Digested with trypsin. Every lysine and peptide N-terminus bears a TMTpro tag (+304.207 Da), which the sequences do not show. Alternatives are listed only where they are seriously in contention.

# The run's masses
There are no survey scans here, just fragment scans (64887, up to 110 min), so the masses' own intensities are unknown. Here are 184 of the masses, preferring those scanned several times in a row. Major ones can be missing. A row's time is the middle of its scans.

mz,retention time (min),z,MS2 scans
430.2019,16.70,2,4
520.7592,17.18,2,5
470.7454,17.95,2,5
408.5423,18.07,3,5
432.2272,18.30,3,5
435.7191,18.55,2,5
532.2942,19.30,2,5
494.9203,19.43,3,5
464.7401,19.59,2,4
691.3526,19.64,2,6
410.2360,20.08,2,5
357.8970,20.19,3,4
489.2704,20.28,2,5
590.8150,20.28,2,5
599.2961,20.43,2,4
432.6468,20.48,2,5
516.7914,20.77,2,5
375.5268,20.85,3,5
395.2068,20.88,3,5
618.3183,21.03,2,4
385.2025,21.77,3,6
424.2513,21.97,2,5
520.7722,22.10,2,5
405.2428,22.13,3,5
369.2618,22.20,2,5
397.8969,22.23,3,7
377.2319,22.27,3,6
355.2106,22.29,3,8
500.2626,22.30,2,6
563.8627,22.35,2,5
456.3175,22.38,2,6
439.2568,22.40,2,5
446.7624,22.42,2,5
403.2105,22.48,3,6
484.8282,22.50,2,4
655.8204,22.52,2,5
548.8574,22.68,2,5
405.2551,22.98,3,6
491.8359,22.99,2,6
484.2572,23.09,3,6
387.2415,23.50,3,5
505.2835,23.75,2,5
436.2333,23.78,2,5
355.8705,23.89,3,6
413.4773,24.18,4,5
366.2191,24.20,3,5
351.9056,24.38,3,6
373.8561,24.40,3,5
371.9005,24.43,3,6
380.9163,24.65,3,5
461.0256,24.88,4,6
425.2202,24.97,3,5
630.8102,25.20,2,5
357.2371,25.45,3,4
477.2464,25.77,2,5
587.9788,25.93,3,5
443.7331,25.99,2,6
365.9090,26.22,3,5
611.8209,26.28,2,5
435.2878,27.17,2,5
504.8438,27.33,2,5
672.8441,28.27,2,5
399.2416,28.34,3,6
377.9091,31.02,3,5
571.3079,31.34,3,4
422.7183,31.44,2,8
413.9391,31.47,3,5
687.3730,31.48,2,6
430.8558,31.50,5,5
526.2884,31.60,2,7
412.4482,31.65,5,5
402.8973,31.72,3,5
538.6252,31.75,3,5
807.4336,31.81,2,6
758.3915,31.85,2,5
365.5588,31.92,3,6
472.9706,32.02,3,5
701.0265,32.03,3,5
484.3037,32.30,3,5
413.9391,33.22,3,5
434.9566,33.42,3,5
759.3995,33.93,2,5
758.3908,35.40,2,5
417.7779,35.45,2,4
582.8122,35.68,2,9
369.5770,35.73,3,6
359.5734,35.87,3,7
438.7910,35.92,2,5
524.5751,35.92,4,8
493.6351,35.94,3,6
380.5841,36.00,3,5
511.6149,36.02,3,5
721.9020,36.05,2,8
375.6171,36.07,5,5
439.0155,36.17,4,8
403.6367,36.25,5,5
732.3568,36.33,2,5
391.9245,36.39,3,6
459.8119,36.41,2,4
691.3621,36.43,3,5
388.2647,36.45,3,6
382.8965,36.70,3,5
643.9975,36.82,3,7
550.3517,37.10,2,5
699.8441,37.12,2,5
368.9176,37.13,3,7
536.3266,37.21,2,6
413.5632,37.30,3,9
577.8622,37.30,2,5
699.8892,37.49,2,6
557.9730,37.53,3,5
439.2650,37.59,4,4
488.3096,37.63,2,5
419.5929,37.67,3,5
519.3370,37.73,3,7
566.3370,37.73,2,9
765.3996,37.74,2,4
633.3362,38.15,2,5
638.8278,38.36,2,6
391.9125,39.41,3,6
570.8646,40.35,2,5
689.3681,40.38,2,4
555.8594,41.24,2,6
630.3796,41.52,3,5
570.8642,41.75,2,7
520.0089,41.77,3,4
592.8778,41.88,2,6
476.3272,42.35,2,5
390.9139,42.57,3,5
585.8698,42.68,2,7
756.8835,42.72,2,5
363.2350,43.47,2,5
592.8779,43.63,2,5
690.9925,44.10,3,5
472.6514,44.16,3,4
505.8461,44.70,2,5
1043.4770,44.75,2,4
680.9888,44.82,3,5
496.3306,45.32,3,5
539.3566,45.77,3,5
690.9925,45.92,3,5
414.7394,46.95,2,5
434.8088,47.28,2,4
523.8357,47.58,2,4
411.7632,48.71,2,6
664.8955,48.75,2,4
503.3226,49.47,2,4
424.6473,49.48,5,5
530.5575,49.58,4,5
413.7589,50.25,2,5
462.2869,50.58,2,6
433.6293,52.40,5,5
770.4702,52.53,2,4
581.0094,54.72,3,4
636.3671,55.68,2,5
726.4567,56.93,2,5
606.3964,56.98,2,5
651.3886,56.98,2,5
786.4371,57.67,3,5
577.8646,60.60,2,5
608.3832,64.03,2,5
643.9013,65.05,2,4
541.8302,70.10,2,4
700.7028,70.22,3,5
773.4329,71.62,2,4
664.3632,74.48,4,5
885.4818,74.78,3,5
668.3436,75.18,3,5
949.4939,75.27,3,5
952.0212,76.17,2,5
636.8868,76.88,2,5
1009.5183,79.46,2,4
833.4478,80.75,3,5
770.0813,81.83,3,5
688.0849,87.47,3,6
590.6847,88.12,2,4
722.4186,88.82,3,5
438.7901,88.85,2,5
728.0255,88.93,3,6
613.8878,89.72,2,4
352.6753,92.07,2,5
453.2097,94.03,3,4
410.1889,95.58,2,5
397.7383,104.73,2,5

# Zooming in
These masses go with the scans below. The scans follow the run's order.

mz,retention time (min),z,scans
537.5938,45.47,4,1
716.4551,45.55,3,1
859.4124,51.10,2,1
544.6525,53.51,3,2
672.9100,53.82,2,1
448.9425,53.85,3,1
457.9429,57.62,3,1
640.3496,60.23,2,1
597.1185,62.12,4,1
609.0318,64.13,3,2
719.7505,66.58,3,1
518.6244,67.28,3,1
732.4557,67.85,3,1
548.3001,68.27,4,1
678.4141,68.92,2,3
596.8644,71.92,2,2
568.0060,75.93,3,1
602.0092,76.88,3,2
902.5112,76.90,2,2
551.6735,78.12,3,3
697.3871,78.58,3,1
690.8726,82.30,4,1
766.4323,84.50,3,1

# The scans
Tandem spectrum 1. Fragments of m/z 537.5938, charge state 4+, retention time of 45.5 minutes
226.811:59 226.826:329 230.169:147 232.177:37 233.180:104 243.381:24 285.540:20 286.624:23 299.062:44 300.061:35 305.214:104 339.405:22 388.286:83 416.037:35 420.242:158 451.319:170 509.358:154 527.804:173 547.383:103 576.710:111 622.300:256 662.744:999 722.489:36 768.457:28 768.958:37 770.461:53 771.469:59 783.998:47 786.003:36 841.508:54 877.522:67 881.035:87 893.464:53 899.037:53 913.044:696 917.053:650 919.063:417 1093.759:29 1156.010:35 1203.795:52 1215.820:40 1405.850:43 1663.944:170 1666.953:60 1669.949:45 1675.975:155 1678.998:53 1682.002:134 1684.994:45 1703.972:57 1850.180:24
What each peak is: 305.21 = whole tag | 420.24 = b1+ | 451.32 = y1+ | 509.36 = y5+++ | 527.80 = b4++ | 547.38 = y4++ | 576.71 = y7+++ | 622.30 = b3+ | 1093.76 = y4+
Peptide call: DSDKPLKK
Match confidence: confident

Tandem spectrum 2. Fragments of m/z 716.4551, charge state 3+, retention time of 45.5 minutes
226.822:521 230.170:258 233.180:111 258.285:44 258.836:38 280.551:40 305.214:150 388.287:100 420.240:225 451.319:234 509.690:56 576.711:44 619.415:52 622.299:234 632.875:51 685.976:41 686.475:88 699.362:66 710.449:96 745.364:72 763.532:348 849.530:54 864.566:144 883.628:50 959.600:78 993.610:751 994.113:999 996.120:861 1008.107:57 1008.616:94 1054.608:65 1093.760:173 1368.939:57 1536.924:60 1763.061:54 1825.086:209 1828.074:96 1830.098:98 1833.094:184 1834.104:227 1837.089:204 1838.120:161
The same neutral mass as scan 1, in a different charge state and at about the same time. Shared peaks include that scan's b1+, b3+, y1+, y4+ and y7+++.
What each peak is: 305.21 = whole tag | 420.24 = b1+ | 451.32 = y1+ | 576.71 = y7+++ | 622.30 = b3+ | 632.88 = b6++ | 710.45 = p-H2O+++ | 763.53 = y5++ | 864.57 = y7++ | 883.63 = y2+ | 1054.61 = b4+ | 1093.76 = y4+
Peptide call: DSDKPLKK
Match confidence: confident

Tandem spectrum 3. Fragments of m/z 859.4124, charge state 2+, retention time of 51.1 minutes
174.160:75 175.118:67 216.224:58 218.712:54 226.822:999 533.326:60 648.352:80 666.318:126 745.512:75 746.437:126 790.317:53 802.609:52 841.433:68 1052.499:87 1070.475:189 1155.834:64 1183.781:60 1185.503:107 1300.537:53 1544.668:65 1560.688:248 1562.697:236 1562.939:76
What each peak is: 175.12 = y1+ | 533.33 = b2+ | 648.35 = b3+ | 666.32 = y5+ | 1052.50 = b7+ | 1070.48 = y9+ | 1185.50 = y10+ | 1300.54 = y11+
Peptide call: LDDTSSEFNTQ(deam)R
Match confidence: tentative
Other candidates: LDDTSSEFN(deam)TQR (doubtful)

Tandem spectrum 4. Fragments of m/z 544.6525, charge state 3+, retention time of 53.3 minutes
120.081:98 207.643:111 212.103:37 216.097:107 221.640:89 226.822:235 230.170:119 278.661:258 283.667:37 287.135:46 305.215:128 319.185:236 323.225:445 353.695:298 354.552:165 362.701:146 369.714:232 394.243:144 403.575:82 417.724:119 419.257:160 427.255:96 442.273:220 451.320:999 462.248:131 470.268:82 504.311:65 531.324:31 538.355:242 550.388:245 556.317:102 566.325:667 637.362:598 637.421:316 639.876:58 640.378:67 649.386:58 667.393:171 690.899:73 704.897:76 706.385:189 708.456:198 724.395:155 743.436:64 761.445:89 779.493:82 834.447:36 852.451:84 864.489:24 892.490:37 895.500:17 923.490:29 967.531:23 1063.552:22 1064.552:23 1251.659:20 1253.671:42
What each peak is: none
Peptide call: unknown

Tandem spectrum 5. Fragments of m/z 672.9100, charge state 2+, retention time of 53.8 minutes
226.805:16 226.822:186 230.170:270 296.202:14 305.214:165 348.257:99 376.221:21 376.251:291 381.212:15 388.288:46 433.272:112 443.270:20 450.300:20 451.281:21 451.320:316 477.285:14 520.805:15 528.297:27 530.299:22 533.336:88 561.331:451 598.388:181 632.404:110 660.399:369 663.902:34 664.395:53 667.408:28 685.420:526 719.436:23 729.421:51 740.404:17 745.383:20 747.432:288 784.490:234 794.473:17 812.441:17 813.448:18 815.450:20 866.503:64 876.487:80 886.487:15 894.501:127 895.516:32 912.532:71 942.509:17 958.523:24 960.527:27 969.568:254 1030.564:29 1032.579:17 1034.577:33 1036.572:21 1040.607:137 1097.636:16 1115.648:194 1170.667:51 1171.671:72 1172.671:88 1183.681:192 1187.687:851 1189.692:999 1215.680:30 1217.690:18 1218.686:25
What each peak is: 305.21 = whole tag | 348.26 = a1+ | 376.25 = b1+ | 433.27 = b2+ | 451.32 = y1+ | 533.34 = a3+ | 561.33 = b3+ | 598.39 = y2+ | 632.40 = a4+ | 660.40 = b4+ | 663.90 = p-H2O++ | 664.40 = p-NH3++ | 667.41 = y3-H2O+ | 685.42 = y3+ | 719.44 = a5+ | 729.42 = b5-H2O+ | 747.43 = b5+ | 784.49 = y4+ | 866.50 = a6+ | 876.49 = b6-H2O+ | 894.50 = b6+ | 895.52 = y5-NH3+ | 969.57 = y6+
Peptide call: AGQVSFK
Match confidence: confident

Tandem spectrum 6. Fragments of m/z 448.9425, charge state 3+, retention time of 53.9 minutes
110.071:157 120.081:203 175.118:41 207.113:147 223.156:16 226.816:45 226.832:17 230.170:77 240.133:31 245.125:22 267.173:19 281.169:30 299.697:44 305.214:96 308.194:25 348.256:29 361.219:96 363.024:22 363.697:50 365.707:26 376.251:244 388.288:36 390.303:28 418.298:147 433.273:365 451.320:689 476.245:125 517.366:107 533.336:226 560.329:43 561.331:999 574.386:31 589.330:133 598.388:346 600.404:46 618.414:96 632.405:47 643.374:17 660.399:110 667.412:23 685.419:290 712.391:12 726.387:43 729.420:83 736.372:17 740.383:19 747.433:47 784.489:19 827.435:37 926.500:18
The same neutral mass as scan 5, in a different charge state and at about the same time. Shared peaks include that scan's b2+, b3+, b4+, b5+, y1+, y2+, y3+ and y4+.
What each peak is: 120.08 = immonium F | 299.70 = y2++ | 305.21 = whole tag | 348.26 = a1+ | 376.25 = b1+ | 433.27 = b2+ | 451.32 = y1+ | 533.34 = a3+ | 561.33 = b3+ | 598.39 = y2+ | 632.41 = a4+ | 643.37 = b4-NH3+ | 660.40 = b4+ | 667.41 = y3-H2O+ | 685.42 = y3+ | 729.42 = b5-H2O+ | 747.43 = b5+ | 784.49 = y4+
Peptide call: AGQVSFK
Match confidence: confident
Probable co-eluting peptide: LVTHLDVSR/3 at m/z 448.60, with 175.12 = y1+ | 361.22 = y3+ | 476.25 = y4+ | 517.37 = b2+ | 589.33 = y5+ | 618.41 = b3+ | 726.39 = y6+ | 827.44 = y7+ | 926.50 = y8+

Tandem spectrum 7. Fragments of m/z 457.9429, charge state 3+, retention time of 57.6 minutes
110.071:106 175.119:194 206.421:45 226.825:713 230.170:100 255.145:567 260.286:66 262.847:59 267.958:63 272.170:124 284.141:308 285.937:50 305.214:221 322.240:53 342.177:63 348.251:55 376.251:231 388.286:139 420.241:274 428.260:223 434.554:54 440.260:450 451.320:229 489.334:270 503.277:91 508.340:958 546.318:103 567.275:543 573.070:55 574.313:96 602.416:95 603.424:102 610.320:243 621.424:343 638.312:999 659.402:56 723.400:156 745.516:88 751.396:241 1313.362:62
What each peak is: 305.21 = whole tag | 420.24 = b1+ | 451.32 = y1+ | 503.28 = b2-CH4SO+ | 508.34 = y2+ | 567.28 = b2+ | 574.31 = b3-CH4SO+ | 610.32 = a3+ | 621.42 = y3+ | 638.31 = b3+ | 723.40 = a4+ | 751.40 = b4+
Peptide call: DM(ox)ALLGK
Match confidence: confident

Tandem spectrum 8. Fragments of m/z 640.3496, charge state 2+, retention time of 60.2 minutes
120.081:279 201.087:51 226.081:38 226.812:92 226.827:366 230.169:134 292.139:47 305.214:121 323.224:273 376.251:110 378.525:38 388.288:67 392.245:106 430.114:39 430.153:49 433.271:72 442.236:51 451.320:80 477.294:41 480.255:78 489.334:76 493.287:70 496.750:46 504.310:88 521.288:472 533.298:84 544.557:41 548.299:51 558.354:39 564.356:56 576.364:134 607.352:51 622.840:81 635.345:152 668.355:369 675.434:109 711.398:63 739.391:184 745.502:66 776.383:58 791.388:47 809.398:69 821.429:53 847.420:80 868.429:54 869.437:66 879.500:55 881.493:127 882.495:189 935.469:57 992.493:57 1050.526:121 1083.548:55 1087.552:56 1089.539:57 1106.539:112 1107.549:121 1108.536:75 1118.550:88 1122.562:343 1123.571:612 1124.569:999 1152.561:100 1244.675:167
What each peak is: 305.21 = whole tag | 433.27 = b1+ | 442.24 = y4-NH3+ | 504.31 = b2+ | 607.35 = a3+ | 635.35 = b3+ | 776.38 = y6+ | 821.43 = b4+ | 847.42 = y7+ | 935.47 = b5+ | 992.49 = b6+ | 1087.55 = b7-H2O+
Peptide call: QAMWNGLR
Match confidence: fairly confident

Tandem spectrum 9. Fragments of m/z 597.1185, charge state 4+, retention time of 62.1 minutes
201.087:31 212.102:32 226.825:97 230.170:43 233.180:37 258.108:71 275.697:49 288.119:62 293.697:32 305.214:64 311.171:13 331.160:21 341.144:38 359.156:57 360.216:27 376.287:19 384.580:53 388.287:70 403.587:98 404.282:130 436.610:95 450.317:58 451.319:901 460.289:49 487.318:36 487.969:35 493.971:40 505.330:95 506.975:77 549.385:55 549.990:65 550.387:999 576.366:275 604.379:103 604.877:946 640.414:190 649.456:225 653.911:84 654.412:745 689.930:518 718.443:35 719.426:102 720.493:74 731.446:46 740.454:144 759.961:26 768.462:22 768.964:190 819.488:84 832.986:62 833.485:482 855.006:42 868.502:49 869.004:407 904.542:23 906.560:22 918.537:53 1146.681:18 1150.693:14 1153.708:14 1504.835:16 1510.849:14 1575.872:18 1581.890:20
What each peak is: 201.09 = int(EA) | 258.11 = int(GEA) | 275.70 = y2++ | 288.12 = int(TGE) | 305.21 = whole tag | 359.16 = int(ATGE) | 376.29 = a1+ | 404.28 = b1+ | 451.32 = y1+ | 487.32 = b2-H2O+ | 505.33 = b2+ | 550.39 = y2+ | 576.37 = b5++ | 604.88 = b6++ | 649.46 = y3+ | 654.41 = b7++ | 689.93 = b8++ | 719.43 = b4+ | 720.49 = y4+ | 731.45 = b9-H2O++ | 740.45 = b9++ | 759.96 = b10-H2O++ | 768.96 = b10++ | 833.49 = b11++ | 869.00 = b12++ | 906.56 = y6+ | 918.54 = b13++
Peptide call: VTVDKGVATGEAVVK
Match confidence: confident

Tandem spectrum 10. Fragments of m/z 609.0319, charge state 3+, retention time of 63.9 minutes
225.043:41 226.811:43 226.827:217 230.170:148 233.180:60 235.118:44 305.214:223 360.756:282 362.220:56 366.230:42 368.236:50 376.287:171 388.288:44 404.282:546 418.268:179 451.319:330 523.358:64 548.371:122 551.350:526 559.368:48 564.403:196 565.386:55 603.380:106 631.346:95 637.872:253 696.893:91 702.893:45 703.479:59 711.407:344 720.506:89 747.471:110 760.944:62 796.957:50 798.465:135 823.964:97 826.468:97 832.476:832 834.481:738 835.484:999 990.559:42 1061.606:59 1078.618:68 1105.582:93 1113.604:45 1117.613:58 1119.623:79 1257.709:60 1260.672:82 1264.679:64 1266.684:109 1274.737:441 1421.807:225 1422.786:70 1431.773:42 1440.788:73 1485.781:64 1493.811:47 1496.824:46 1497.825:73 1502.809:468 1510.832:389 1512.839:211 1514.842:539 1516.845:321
What each peak is: 305.21 = whole tag | 360.76 = y3++ | 376.29 = a1+ | 404.28 = b1+ | 418.27 = y4++ | 451.32 = y1+ | 523.36 = a2+ | 551.35 = b2+ | 564.40 = y2+ | 631.35 = b8++ | 637.87 = y8++ | 702.89 = y9-NH3++ | 703.48 = y3-NH3+ | 711.41 = y9++ | 720.51 = y3+ | 747.47 = b4+ | 990.56 = b6+ | 1078.62 = y6+ | 1105.58 = b7+ | 1257.71 = y8-NH3+ | 1274.74 = y8+ | 1421.81 = y9+
Peptide call: VFPVNEDRLK
Match confidence: confident

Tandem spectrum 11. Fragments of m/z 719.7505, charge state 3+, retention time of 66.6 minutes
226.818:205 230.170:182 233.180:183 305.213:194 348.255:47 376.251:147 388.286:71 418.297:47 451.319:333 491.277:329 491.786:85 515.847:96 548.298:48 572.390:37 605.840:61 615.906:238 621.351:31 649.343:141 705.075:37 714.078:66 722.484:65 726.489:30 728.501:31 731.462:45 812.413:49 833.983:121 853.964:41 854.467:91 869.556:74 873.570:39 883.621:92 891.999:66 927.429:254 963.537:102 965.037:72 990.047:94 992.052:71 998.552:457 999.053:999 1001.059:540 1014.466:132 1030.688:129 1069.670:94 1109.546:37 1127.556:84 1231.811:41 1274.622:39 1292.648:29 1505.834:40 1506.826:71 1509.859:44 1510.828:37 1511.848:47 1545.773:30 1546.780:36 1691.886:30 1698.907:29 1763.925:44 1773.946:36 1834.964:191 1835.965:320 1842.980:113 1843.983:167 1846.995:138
What each peak is: 305.21 = whole tag | 348.26 = a1+ | 376.25 = b1+ | 451.32 = y1+ | 491.28 = b2+ | 515.85 = y3++ | 548.30 = b3+ | 572.39 = y4++ | 615.91 = y5++ | 621.35 = a4+ | 649.34 = b4+ | 714.08 = p-NH3+++ | 812.41 = b5+ | 833.98 = y9++ | 853.96 = b10++ | 883.62 = y2+ | 927.43 = b6+ | 1014.47 = b7+ | 1030.69 = y3+ | 1109.55 = b8-H2O+ | 1127.56 = b8+ | 1274.62 = b9+
Peptide call: ADGTYDSIFKK
Match confidence: confident

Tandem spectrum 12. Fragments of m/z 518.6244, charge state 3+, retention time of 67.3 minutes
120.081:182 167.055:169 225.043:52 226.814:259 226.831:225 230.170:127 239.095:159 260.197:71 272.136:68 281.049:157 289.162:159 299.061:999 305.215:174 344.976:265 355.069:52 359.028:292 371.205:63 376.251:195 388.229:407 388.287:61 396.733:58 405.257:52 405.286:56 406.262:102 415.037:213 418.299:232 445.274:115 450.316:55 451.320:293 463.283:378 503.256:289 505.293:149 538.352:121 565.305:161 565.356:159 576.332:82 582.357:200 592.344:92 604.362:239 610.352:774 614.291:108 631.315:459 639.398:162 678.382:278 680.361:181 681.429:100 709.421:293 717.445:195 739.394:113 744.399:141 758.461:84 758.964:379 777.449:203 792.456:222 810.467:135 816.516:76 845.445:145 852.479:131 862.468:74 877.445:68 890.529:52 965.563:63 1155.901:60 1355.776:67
What each peak is: 120.08 = immonium F | 272.14 = y3-NH3+ | 289.16 = y3+ | 305.22 = whole tag | 371.21 = y4-NH3+ | 376.25 = b1+ | 388.23 = y4+ | 445.27 = b2-H2O+ | 463.28 = b2+ | 503.26 = y5+ | 582.36 = a3+ | 592.34 = b3-H2O+ | 610.35 = b3+ | 614.29 = y6-NH3+ | 631.32 = y6+ | 681.43 = a4+ | 709.42 = b4+ | 744.40 = y7+ | 792.46 = b5-H2O+ | 810.47 = b5+ | 845.45 = y8+
Peptide call: ASFVTLQDVGGR
Match confidence: confident
Probable co-eluting peptide: AEVLVVTSK/3 at m/z 518.66, with 451.32 = y1+ | 505.29 = b2+ | 538.35 = y2+ | 604.36 = b3+ | 639.40 = y3+ | 717.45 = b4+ | 816.52 = b5+

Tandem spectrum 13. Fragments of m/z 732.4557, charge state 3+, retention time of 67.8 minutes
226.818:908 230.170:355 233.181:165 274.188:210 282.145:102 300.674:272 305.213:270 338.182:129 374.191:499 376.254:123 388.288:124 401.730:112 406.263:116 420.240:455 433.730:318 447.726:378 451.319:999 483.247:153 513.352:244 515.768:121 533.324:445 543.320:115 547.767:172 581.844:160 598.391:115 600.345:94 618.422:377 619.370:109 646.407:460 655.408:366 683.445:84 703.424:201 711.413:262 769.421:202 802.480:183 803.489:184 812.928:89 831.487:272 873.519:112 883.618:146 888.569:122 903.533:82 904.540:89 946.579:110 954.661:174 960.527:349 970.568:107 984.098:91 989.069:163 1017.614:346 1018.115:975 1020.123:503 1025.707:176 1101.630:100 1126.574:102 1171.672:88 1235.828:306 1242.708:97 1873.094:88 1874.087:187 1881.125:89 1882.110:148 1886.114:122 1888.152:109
What each peak is: 305.21 = whole tag | 420.24 = b1+ | 451.32 = y1+ | 513.35 = y4++ | 533.32 = b2+ | 618.42 = y6++ | 646.41 = b3+ | 703.42 = b4+ | 803.49 = a5+ | 831.49 = b5+ | 883.62 = y2+ | 888.57 = y11++ | 954.66 = y3+ | 960.53 = b6+ | 1025.71 = y4+ | 1235.83 = y6+
Peptide call: DLLGQEPLAAKK
Match confidence: confident

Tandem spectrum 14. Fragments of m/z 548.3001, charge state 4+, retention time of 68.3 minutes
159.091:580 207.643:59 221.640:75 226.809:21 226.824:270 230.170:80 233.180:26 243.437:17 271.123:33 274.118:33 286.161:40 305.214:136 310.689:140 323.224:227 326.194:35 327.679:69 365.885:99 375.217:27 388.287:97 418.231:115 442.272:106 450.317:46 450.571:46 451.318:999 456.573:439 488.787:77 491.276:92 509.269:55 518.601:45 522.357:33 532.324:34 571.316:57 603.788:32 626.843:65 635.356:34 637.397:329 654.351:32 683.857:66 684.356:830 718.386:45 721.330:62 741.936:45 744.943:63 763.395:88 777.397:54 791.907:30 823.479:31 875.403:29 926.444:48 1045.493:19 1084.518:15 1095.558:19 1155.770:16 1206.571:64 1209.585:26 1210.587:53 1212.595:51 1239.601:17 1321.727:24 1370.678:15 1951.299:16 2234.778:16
What each peak is: none
Peptide call: unidentified

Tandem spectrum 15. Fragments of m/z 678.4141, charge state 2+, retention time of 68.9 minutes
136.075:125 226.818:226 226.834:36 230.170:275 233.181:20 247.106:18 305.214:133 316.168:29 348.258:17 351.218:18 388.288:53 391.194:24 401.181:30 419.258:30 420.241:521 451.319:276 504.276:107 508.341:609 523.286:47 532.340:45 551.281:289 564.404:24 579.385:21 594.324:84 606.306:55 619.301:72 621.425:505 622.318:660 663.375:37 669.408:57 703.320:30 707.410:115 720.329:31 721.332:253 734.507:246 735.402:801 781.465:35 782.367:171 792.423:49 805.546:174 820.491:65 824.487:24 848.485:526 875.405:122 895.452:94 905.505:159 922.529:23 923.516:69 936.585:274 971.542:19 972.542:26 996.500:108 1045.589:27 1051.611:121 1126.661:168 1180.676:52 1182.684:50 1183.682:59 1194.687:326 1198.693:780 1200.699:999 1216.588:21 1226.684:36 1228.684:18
Against scan 7, the neutral mass is about 15.99 Da lighter. Recurring here: that scan's b1+, y1+, y2+ and y3+. Shifted by that mass: that scan's b2+ to 551.28, b3+ to 622.32, b4+ to 735.40.
What each peak is: 305.21 = whole tag | 316.17 = int(MAL) | 420.24 = b1+ | 451.32 = y1+ | 508.34 = y2+ | 523.29 = a2+ | 551.28 = b2+ | 594.32 = a3+ | 621.43 = y3+ | 622.32 = b3+ | 669.41 = p-H2O++ | 707.41 = a4+ | 734.51 = y4+ | 735.40 = b4+ | 805.55 = y5+ | 820.49 = a5+ | 848.49 = b5+ | 905.51 = b6+ | 936.59 = y6+
Peptide call: DMALLGK
Match confidence: confident
Probable co-eluting peptide: DGEDPGYTLYDLSER/3 at m/z 678.66, with 391.19 = y3+ | 504.28 = y4+ | 606.31 = b3+ | 619.30 = y5+ | 721.33 = b4+ | 782.37 = y6+ | 875.41 = b6+ | 895.45 = y7+ | 996.50 = y8+ | 1216.59 = y10+

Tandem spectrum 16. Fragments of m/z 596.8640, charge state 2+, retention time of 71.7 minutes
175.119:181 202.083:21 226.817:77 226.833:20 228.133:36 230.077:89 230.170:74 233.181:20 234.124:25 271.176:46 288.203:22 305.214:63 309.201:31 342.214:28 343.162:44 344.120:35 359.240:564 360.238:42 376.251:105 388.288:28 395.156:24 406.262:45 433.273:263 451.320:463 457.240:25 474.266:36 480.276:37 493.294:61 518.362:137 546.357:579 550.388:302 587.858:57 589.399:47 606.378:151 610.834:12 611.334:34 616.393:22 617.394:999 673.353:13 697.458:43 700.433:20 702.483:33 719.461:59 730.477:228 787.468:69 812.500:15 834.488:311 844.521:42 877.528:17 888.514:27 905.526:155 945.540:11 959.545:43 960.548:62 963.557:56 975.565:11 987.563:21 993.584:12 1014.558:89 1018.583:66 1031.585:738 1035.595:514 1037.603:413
What each peak is: 175.12 = y1+ | 271.18 = y2-NH3+ | 288.20 = y2+ | 305.21 = whole tag | 342.21 = y3-NH3+ | 359.24 = y3+ | 406.26 = b1+ | 457.24 = y4-NH3+ | 474.27 = y4+ | 493.29 = b2+ | 587.86 = p-H2O++ | 606.38 = b3+ | 700.43 = y6+ | 719.46 = b4+ | 787.47 = y7+ | 834.49 = b5+ | 877.53 = a6+ | 905.53 = b6+
Peptide call: TSLLDAIR
Match confidence: confident

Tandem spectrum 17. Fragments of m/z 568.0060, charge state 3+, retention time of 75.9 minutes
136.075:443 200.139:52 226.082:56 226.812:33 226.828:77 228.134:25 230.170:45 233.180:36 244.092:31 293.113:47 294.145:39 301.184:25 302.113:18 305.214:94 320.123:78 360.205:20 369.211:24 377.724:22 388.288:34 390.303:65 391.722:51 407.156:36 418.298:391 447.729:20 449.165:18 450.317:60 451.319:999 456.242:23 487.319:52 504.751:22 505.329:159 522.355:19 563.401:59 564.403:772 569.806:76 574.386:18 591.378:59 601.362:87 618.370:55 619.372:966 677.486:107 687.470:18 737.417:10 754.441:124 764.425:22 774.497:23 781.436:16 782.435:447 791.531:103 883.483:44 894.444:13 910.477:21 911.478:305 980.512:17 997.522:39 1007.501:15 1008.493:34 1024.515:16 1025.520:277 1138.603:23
What each peak is: 136.08 = immonium Y | 200.14 = int(NL-CO) | 226.08 = int(EN-H2O) | 228.13 = int(NL) | 244.09 = int(EN) | 293.11 = int(YE) | 305.21 = whole tag | 390.30 = a1+ | 407.16 = int(NYE) | 418.30 = b1+ | 451.32 = y1+ | 487.32 = b2-H2O+ | 505.33 = b2+ | 564.40 = y2+ | 591.38 = a3+ | 601.36 = b3-H2O+ | 619.37 = b3+ | 677.49 = y3+ | 754.44 = a4+ | 764.43 = b4-H2O+ | 774.50 = y4-NH3+ | 782.44 = b4+ | 791.53 = y4+ | 883.48 = a5+ | 894.44 = b5-NH3+ | 911.48 = b5+ | 997.52 = a6+ | 1007.50 = b6-H2O+ | 1008.49 = b6-NH3+ | 1025.52 = b6+ | 1138.60 = b7+
Peptide call: ISNYENLLK
Match confidence: confident

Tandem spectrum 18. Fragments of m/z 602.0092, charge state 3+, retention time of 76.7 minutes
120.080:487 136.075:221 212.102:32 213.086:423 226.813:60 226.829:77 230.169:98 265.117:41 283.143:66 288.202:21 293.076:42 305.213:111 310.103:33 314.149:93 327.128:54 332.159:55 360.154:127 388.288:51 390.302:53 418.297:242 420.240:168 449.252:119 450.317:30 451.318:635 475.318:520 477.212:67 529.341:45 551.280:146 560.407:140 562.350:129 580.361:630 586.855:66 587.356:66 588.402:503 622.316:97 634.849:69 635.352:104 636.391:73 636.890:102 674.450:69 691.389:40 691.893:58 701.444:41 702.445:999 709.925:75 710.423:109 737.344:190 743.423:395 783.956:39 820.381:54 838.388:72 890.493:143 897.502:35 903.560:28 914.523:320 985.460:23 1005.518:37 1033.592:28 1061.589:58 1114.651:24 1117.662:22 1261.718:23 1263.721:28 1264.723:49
What each peak is: 120.08 = immonium F | 136.08 = immonium Y | 212.10 = int(NP) | 213.09 = int(PD) | 305.21 = whole tag | 327.13 = int(NPD) | 360.15 = int(PDF) | 390.30 = a1+ | 418.30 = b1+ | 451.32 = y1+ | 475.32 = b2+ | 560.41 = a3+ | 562.35 = y2-H2O+ | 580.36 = y2+ | 588.40 = b3+ | 674.45 = a4+ | 702.45 = b4+ | 743.42 = y3+ | 890.49 = y4+ | 897.50 = b6-NH3+ | 914.52 = b6+ | 1005.52 = y5+ | 1033.59 = a7+ | 1061.59 = b7+
Peptide call: LGINPDFYEK
Match confidence: confident
Probable co-eluting peptide: DMADTFFVDKTHVLR/4 at m/z 601.58, with 288.20 = y2+ | 551.28 = b2+ | 622.32 = b3+ | 737.34 = b4+ | 838.39 = b5+ | 985.46 = b6+

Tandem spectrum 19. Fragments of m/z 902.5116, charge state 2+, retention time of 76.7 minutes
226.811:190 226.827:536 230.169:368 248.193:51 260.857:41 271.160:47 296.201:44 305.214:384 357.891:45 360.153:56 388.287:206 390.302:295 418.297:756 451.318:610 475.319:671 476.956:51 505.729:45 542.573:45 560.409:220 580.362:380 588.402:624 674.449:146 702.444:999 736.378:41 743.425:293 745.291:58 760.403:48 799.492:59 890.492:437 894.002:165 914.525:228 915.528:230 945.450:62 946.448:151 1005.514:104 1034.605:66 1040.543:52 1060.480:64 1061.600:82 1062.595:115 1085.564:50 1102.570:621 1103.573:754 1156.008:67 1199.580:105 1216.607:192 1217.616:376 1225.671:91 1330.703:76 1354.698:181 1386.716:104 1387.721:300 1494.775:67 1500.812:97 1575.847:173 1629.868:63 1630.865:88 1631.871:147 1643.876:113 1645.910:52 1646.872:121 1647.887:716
Same neutral mass as scan 18, in a different charge state and at about the same time. Shared peaks include that scan's b4+, b6+, b7+, y1+, y2+, y3+, y4+ and y5+.
What each peak is: 305.21 = whole tag | 360.15 = int(PDF) | 390.30 = a1+ | 418.30 = b1+ | 451.32 = y1+ | 475.32 = b2+ | 560.41 = a3+ | 580.36 = y2+ | 588.40 = b3+ | 674.45 = a4+ | 702.44 = b4+ | 743.43 = y3+ | 799.49 = b5+ | 890.49 = y4+ | 894.00 = p-NH3++ | 914.53 = b6+ | 915.53 = b6+ 13C | 1005.51 = y5+ | 1061.60 = b7+ | 1102.57 = y6+ | 1103.57 = y6+ 13C | 1199.58 = y7-NH3+ | 1216.61 = y7+ | 1386.72 = y9+
Peptide call: LGINPDFYEK
Match confidence: confident

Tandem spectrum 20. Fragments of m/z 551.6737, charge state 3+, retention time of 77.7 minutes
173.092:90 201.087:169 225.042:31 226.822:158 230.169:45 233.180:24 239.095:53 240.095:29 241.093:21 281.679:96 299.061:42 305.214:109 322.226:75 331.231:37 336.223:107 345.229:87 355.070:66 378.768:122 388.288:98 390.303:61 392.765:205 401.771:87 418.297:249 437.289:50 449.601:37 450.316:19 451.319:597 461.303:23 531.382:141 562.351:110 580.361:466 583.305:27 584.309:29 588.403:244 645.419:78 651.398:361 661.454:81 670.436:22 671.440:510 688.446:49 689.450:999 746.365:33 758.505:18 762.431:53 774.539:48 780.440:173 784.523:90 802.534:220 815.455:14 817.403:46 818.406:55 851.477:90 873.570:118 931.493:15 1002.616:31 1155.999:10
What each peak is: 173.09 = int(AE-CO) | 201.09 = int(AE) | 281.68 = y2-H2O++ | 305.21 = whole tag | 390.30 = a1+ | 418.30 = b1+ | 451.32 = y1+ | 531.38 = b2+ | 562.35 = y2-H2O+ | 580.36 = y2+ | 588.40 = b3+ | 651.40 = y3+ | 661.45 = a4+ | 671.44 = b4-H2O+ | 689.45 = b4+ | 762.43 = y4-H2O+ | 774.54 = a5+ | 780.44 = y4+ | 784.52 = b5-H2O+ | 802.53 = b5+ | 851.48 = y5+ | 873.57 = b6+ | 1002.62 = b7+
Peptide call: ILGTIAEAEK
Match confidence: confident

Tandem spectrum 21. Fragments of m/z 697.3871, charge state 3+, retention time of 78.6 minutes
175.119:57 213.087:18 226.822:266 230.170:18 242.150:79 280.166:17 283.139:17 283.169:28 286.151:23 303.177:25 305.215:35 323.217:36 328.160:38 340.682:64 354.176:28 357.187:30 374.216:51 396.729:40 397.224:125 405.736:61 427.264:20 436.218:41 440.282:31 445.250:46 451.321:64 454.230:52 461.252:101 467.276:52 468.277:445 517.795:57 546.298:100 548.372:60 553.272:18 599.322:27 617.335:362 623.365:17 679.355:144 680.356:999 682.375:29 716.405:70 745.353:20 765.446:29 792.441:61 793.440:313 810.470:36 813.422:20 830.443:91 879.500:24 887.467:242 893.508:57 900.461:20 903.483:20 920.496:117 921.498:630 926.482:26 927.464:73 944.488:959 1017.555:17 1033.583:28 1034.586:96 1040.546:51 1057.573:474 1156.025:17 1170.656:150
What each peak is: 305.22 = whole tag | 451.32 = y1+ | 680.36 = b3+ | 765.45 = a4+ | 793.44 = b4+ | 893.51 = a5+ | 903.48 = b5-H2O+ | 921.50 = b5+ | 1017.56 = b6-NH3+ | 1034.59 = b6+
Peptide call: DYPLQLTGFHYK
Match confidence: doubtful
Probable co-eluting peptide: YPDLQIIGGNVATAAGAR/3 at m/z 697.72, with 175.12 = y1+ | 303.18 = y3+ | 374.22 = y4+ | 445.25 = y5+ | 546.30 = y6+ | 617.34 = y7+ | 716.41 = y8+ | 830.44 = y9+ | 887.47 = y10+ | 944.49 = y11+ | 1057.57 = y12+ | 1170.66 = y13+

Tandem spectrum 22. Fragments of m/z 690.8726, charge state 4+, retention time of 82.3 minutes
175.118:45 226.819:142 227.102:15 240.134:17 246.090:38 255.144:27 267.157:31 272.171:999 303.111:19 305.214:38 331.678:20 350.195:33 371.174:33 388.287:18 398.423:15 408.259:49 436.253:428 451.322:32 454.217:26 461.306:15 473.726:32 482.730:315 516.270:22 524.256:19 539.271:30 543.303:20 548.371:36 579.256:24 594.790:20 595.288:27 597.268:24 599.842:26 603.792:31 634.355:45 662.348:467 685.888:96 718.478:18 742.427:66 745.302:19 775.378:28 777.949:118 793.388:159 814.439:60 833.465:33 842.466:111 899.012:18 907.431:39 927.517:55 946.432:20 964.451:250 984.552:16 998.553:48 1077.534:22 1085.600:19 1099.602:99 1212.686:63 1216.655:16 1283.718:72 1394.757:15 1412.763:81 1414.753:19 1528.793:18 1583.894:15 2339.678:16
What each peak is: 175.12 = y1+ | 227.10 = int(PE) | 246.09 = int(MN) | 255.14 = y2-NH3+ | 272.17 = y2+ | 303.11 = int(MNG) | 305.21 = whole tag | 408.26 = a1+ | 436.25 = b1+ | 524.26 = y4+ | 543.30 = y6++ | 599.84 = y7++ | 634.36 = a3+ | 662.35 = b3+ | 685.89 = y9++ | 718.48 = int(TAIK) | 742.43 = y10++ | 775.38 = b4-H2O+ | 777.95 = y11++ | 793.39 = b4+ | 814.44 = int(KEHD) | 833.47 = y12-H2O++ | 842.47 = y12++ | 899.01 = y13++ | 907.43 = b5+ | 927.52 = y14++ | 946.43 = b6-H2O+ | 964.45 = b6+ | 1077.53 = b7+ | 1085.60 = y6+
Peptide call: MPEMNGLEALTAIKEHDPR
Match confidence: tentative
Other candidates: MPEMNGIEALTAIKEHDPR (doubtful)

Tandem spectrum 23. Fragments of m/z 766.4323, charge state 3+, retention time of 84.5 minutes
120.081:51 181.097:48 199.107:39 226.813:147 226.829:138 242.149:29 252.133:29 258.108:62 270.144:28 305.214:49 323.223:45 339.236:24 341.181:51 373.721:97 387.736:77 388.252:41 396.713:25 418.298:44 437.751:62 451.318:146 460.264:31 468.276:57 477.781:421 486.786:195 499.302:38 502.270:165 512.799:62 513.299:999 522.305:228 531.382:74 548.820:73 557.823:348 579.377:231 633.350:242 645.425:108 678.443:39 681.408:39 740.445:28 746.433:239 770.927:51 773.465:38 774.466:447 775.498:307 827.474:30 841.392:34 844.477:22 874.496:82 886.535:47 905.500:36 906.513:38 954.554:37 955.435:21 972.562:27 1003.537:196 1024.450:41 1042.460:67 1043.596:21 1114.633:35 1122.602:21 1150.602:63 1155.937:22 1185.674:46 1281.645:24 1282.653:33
What each peak is: 120.08 = immonium F | 305.21 = whole tag | 388.25 = y5++ | 451.32 = y1+ | 579.38 = y3+ | 633.35 = b3+ | 678.44 = y4+ | 746.43 = b4+ | 775.50 = y5+ | 874.50 = b5+ | 886.54 = y6-NH3+ | 1003.54 = b6+ | 1122.60 = a7+ | 1150.60 = b7+ | 1281.65 = b8+ | 1282.65 = b8+ 13C
Peptide call: NVDIQEFMIQPVGAK
Match confidence: confident

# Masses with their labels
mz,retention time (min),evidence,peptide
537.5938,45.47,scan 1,DSDKPLKK
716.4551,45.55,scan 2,DSDKPLKK
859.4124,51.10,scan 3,LDDTSSEFNTQ(deam)R (site uncertain)
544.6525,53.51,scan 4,not assigned
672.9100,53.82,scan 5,AGQVSFK
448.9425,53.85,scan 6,AGQVSFK
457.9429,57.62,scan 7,DM(ox)ALLGK
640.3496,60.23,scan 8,QAMWNGLR
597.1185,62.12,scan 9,VTVDKGVATGEAVVK
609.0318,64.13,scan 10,VFPVNEDRLK
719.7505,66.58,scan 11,ADGTYDSIFKK
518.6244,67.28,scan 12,ASFVTLQDVGGR
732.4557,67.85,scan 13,DLLGQEPLAAKK
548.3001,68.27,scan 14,not assigned
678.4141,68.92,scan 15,DMALLGK
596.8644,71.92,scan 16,TSLLDAIR
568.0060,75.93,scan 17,ISNYENLLK
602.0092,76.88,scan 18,LGINPDFYEK
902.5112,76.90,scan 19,LGINPDFYEK
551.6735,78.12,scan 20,ILGTIAEAEK
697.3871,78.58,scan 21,DYPLQLTGFHYK (only a guess)
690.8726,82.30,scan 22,MPEMNGLEALTAIKEHDPR (I or L uncertain)
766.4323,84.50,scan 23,NVDIQEFMIQPVGAK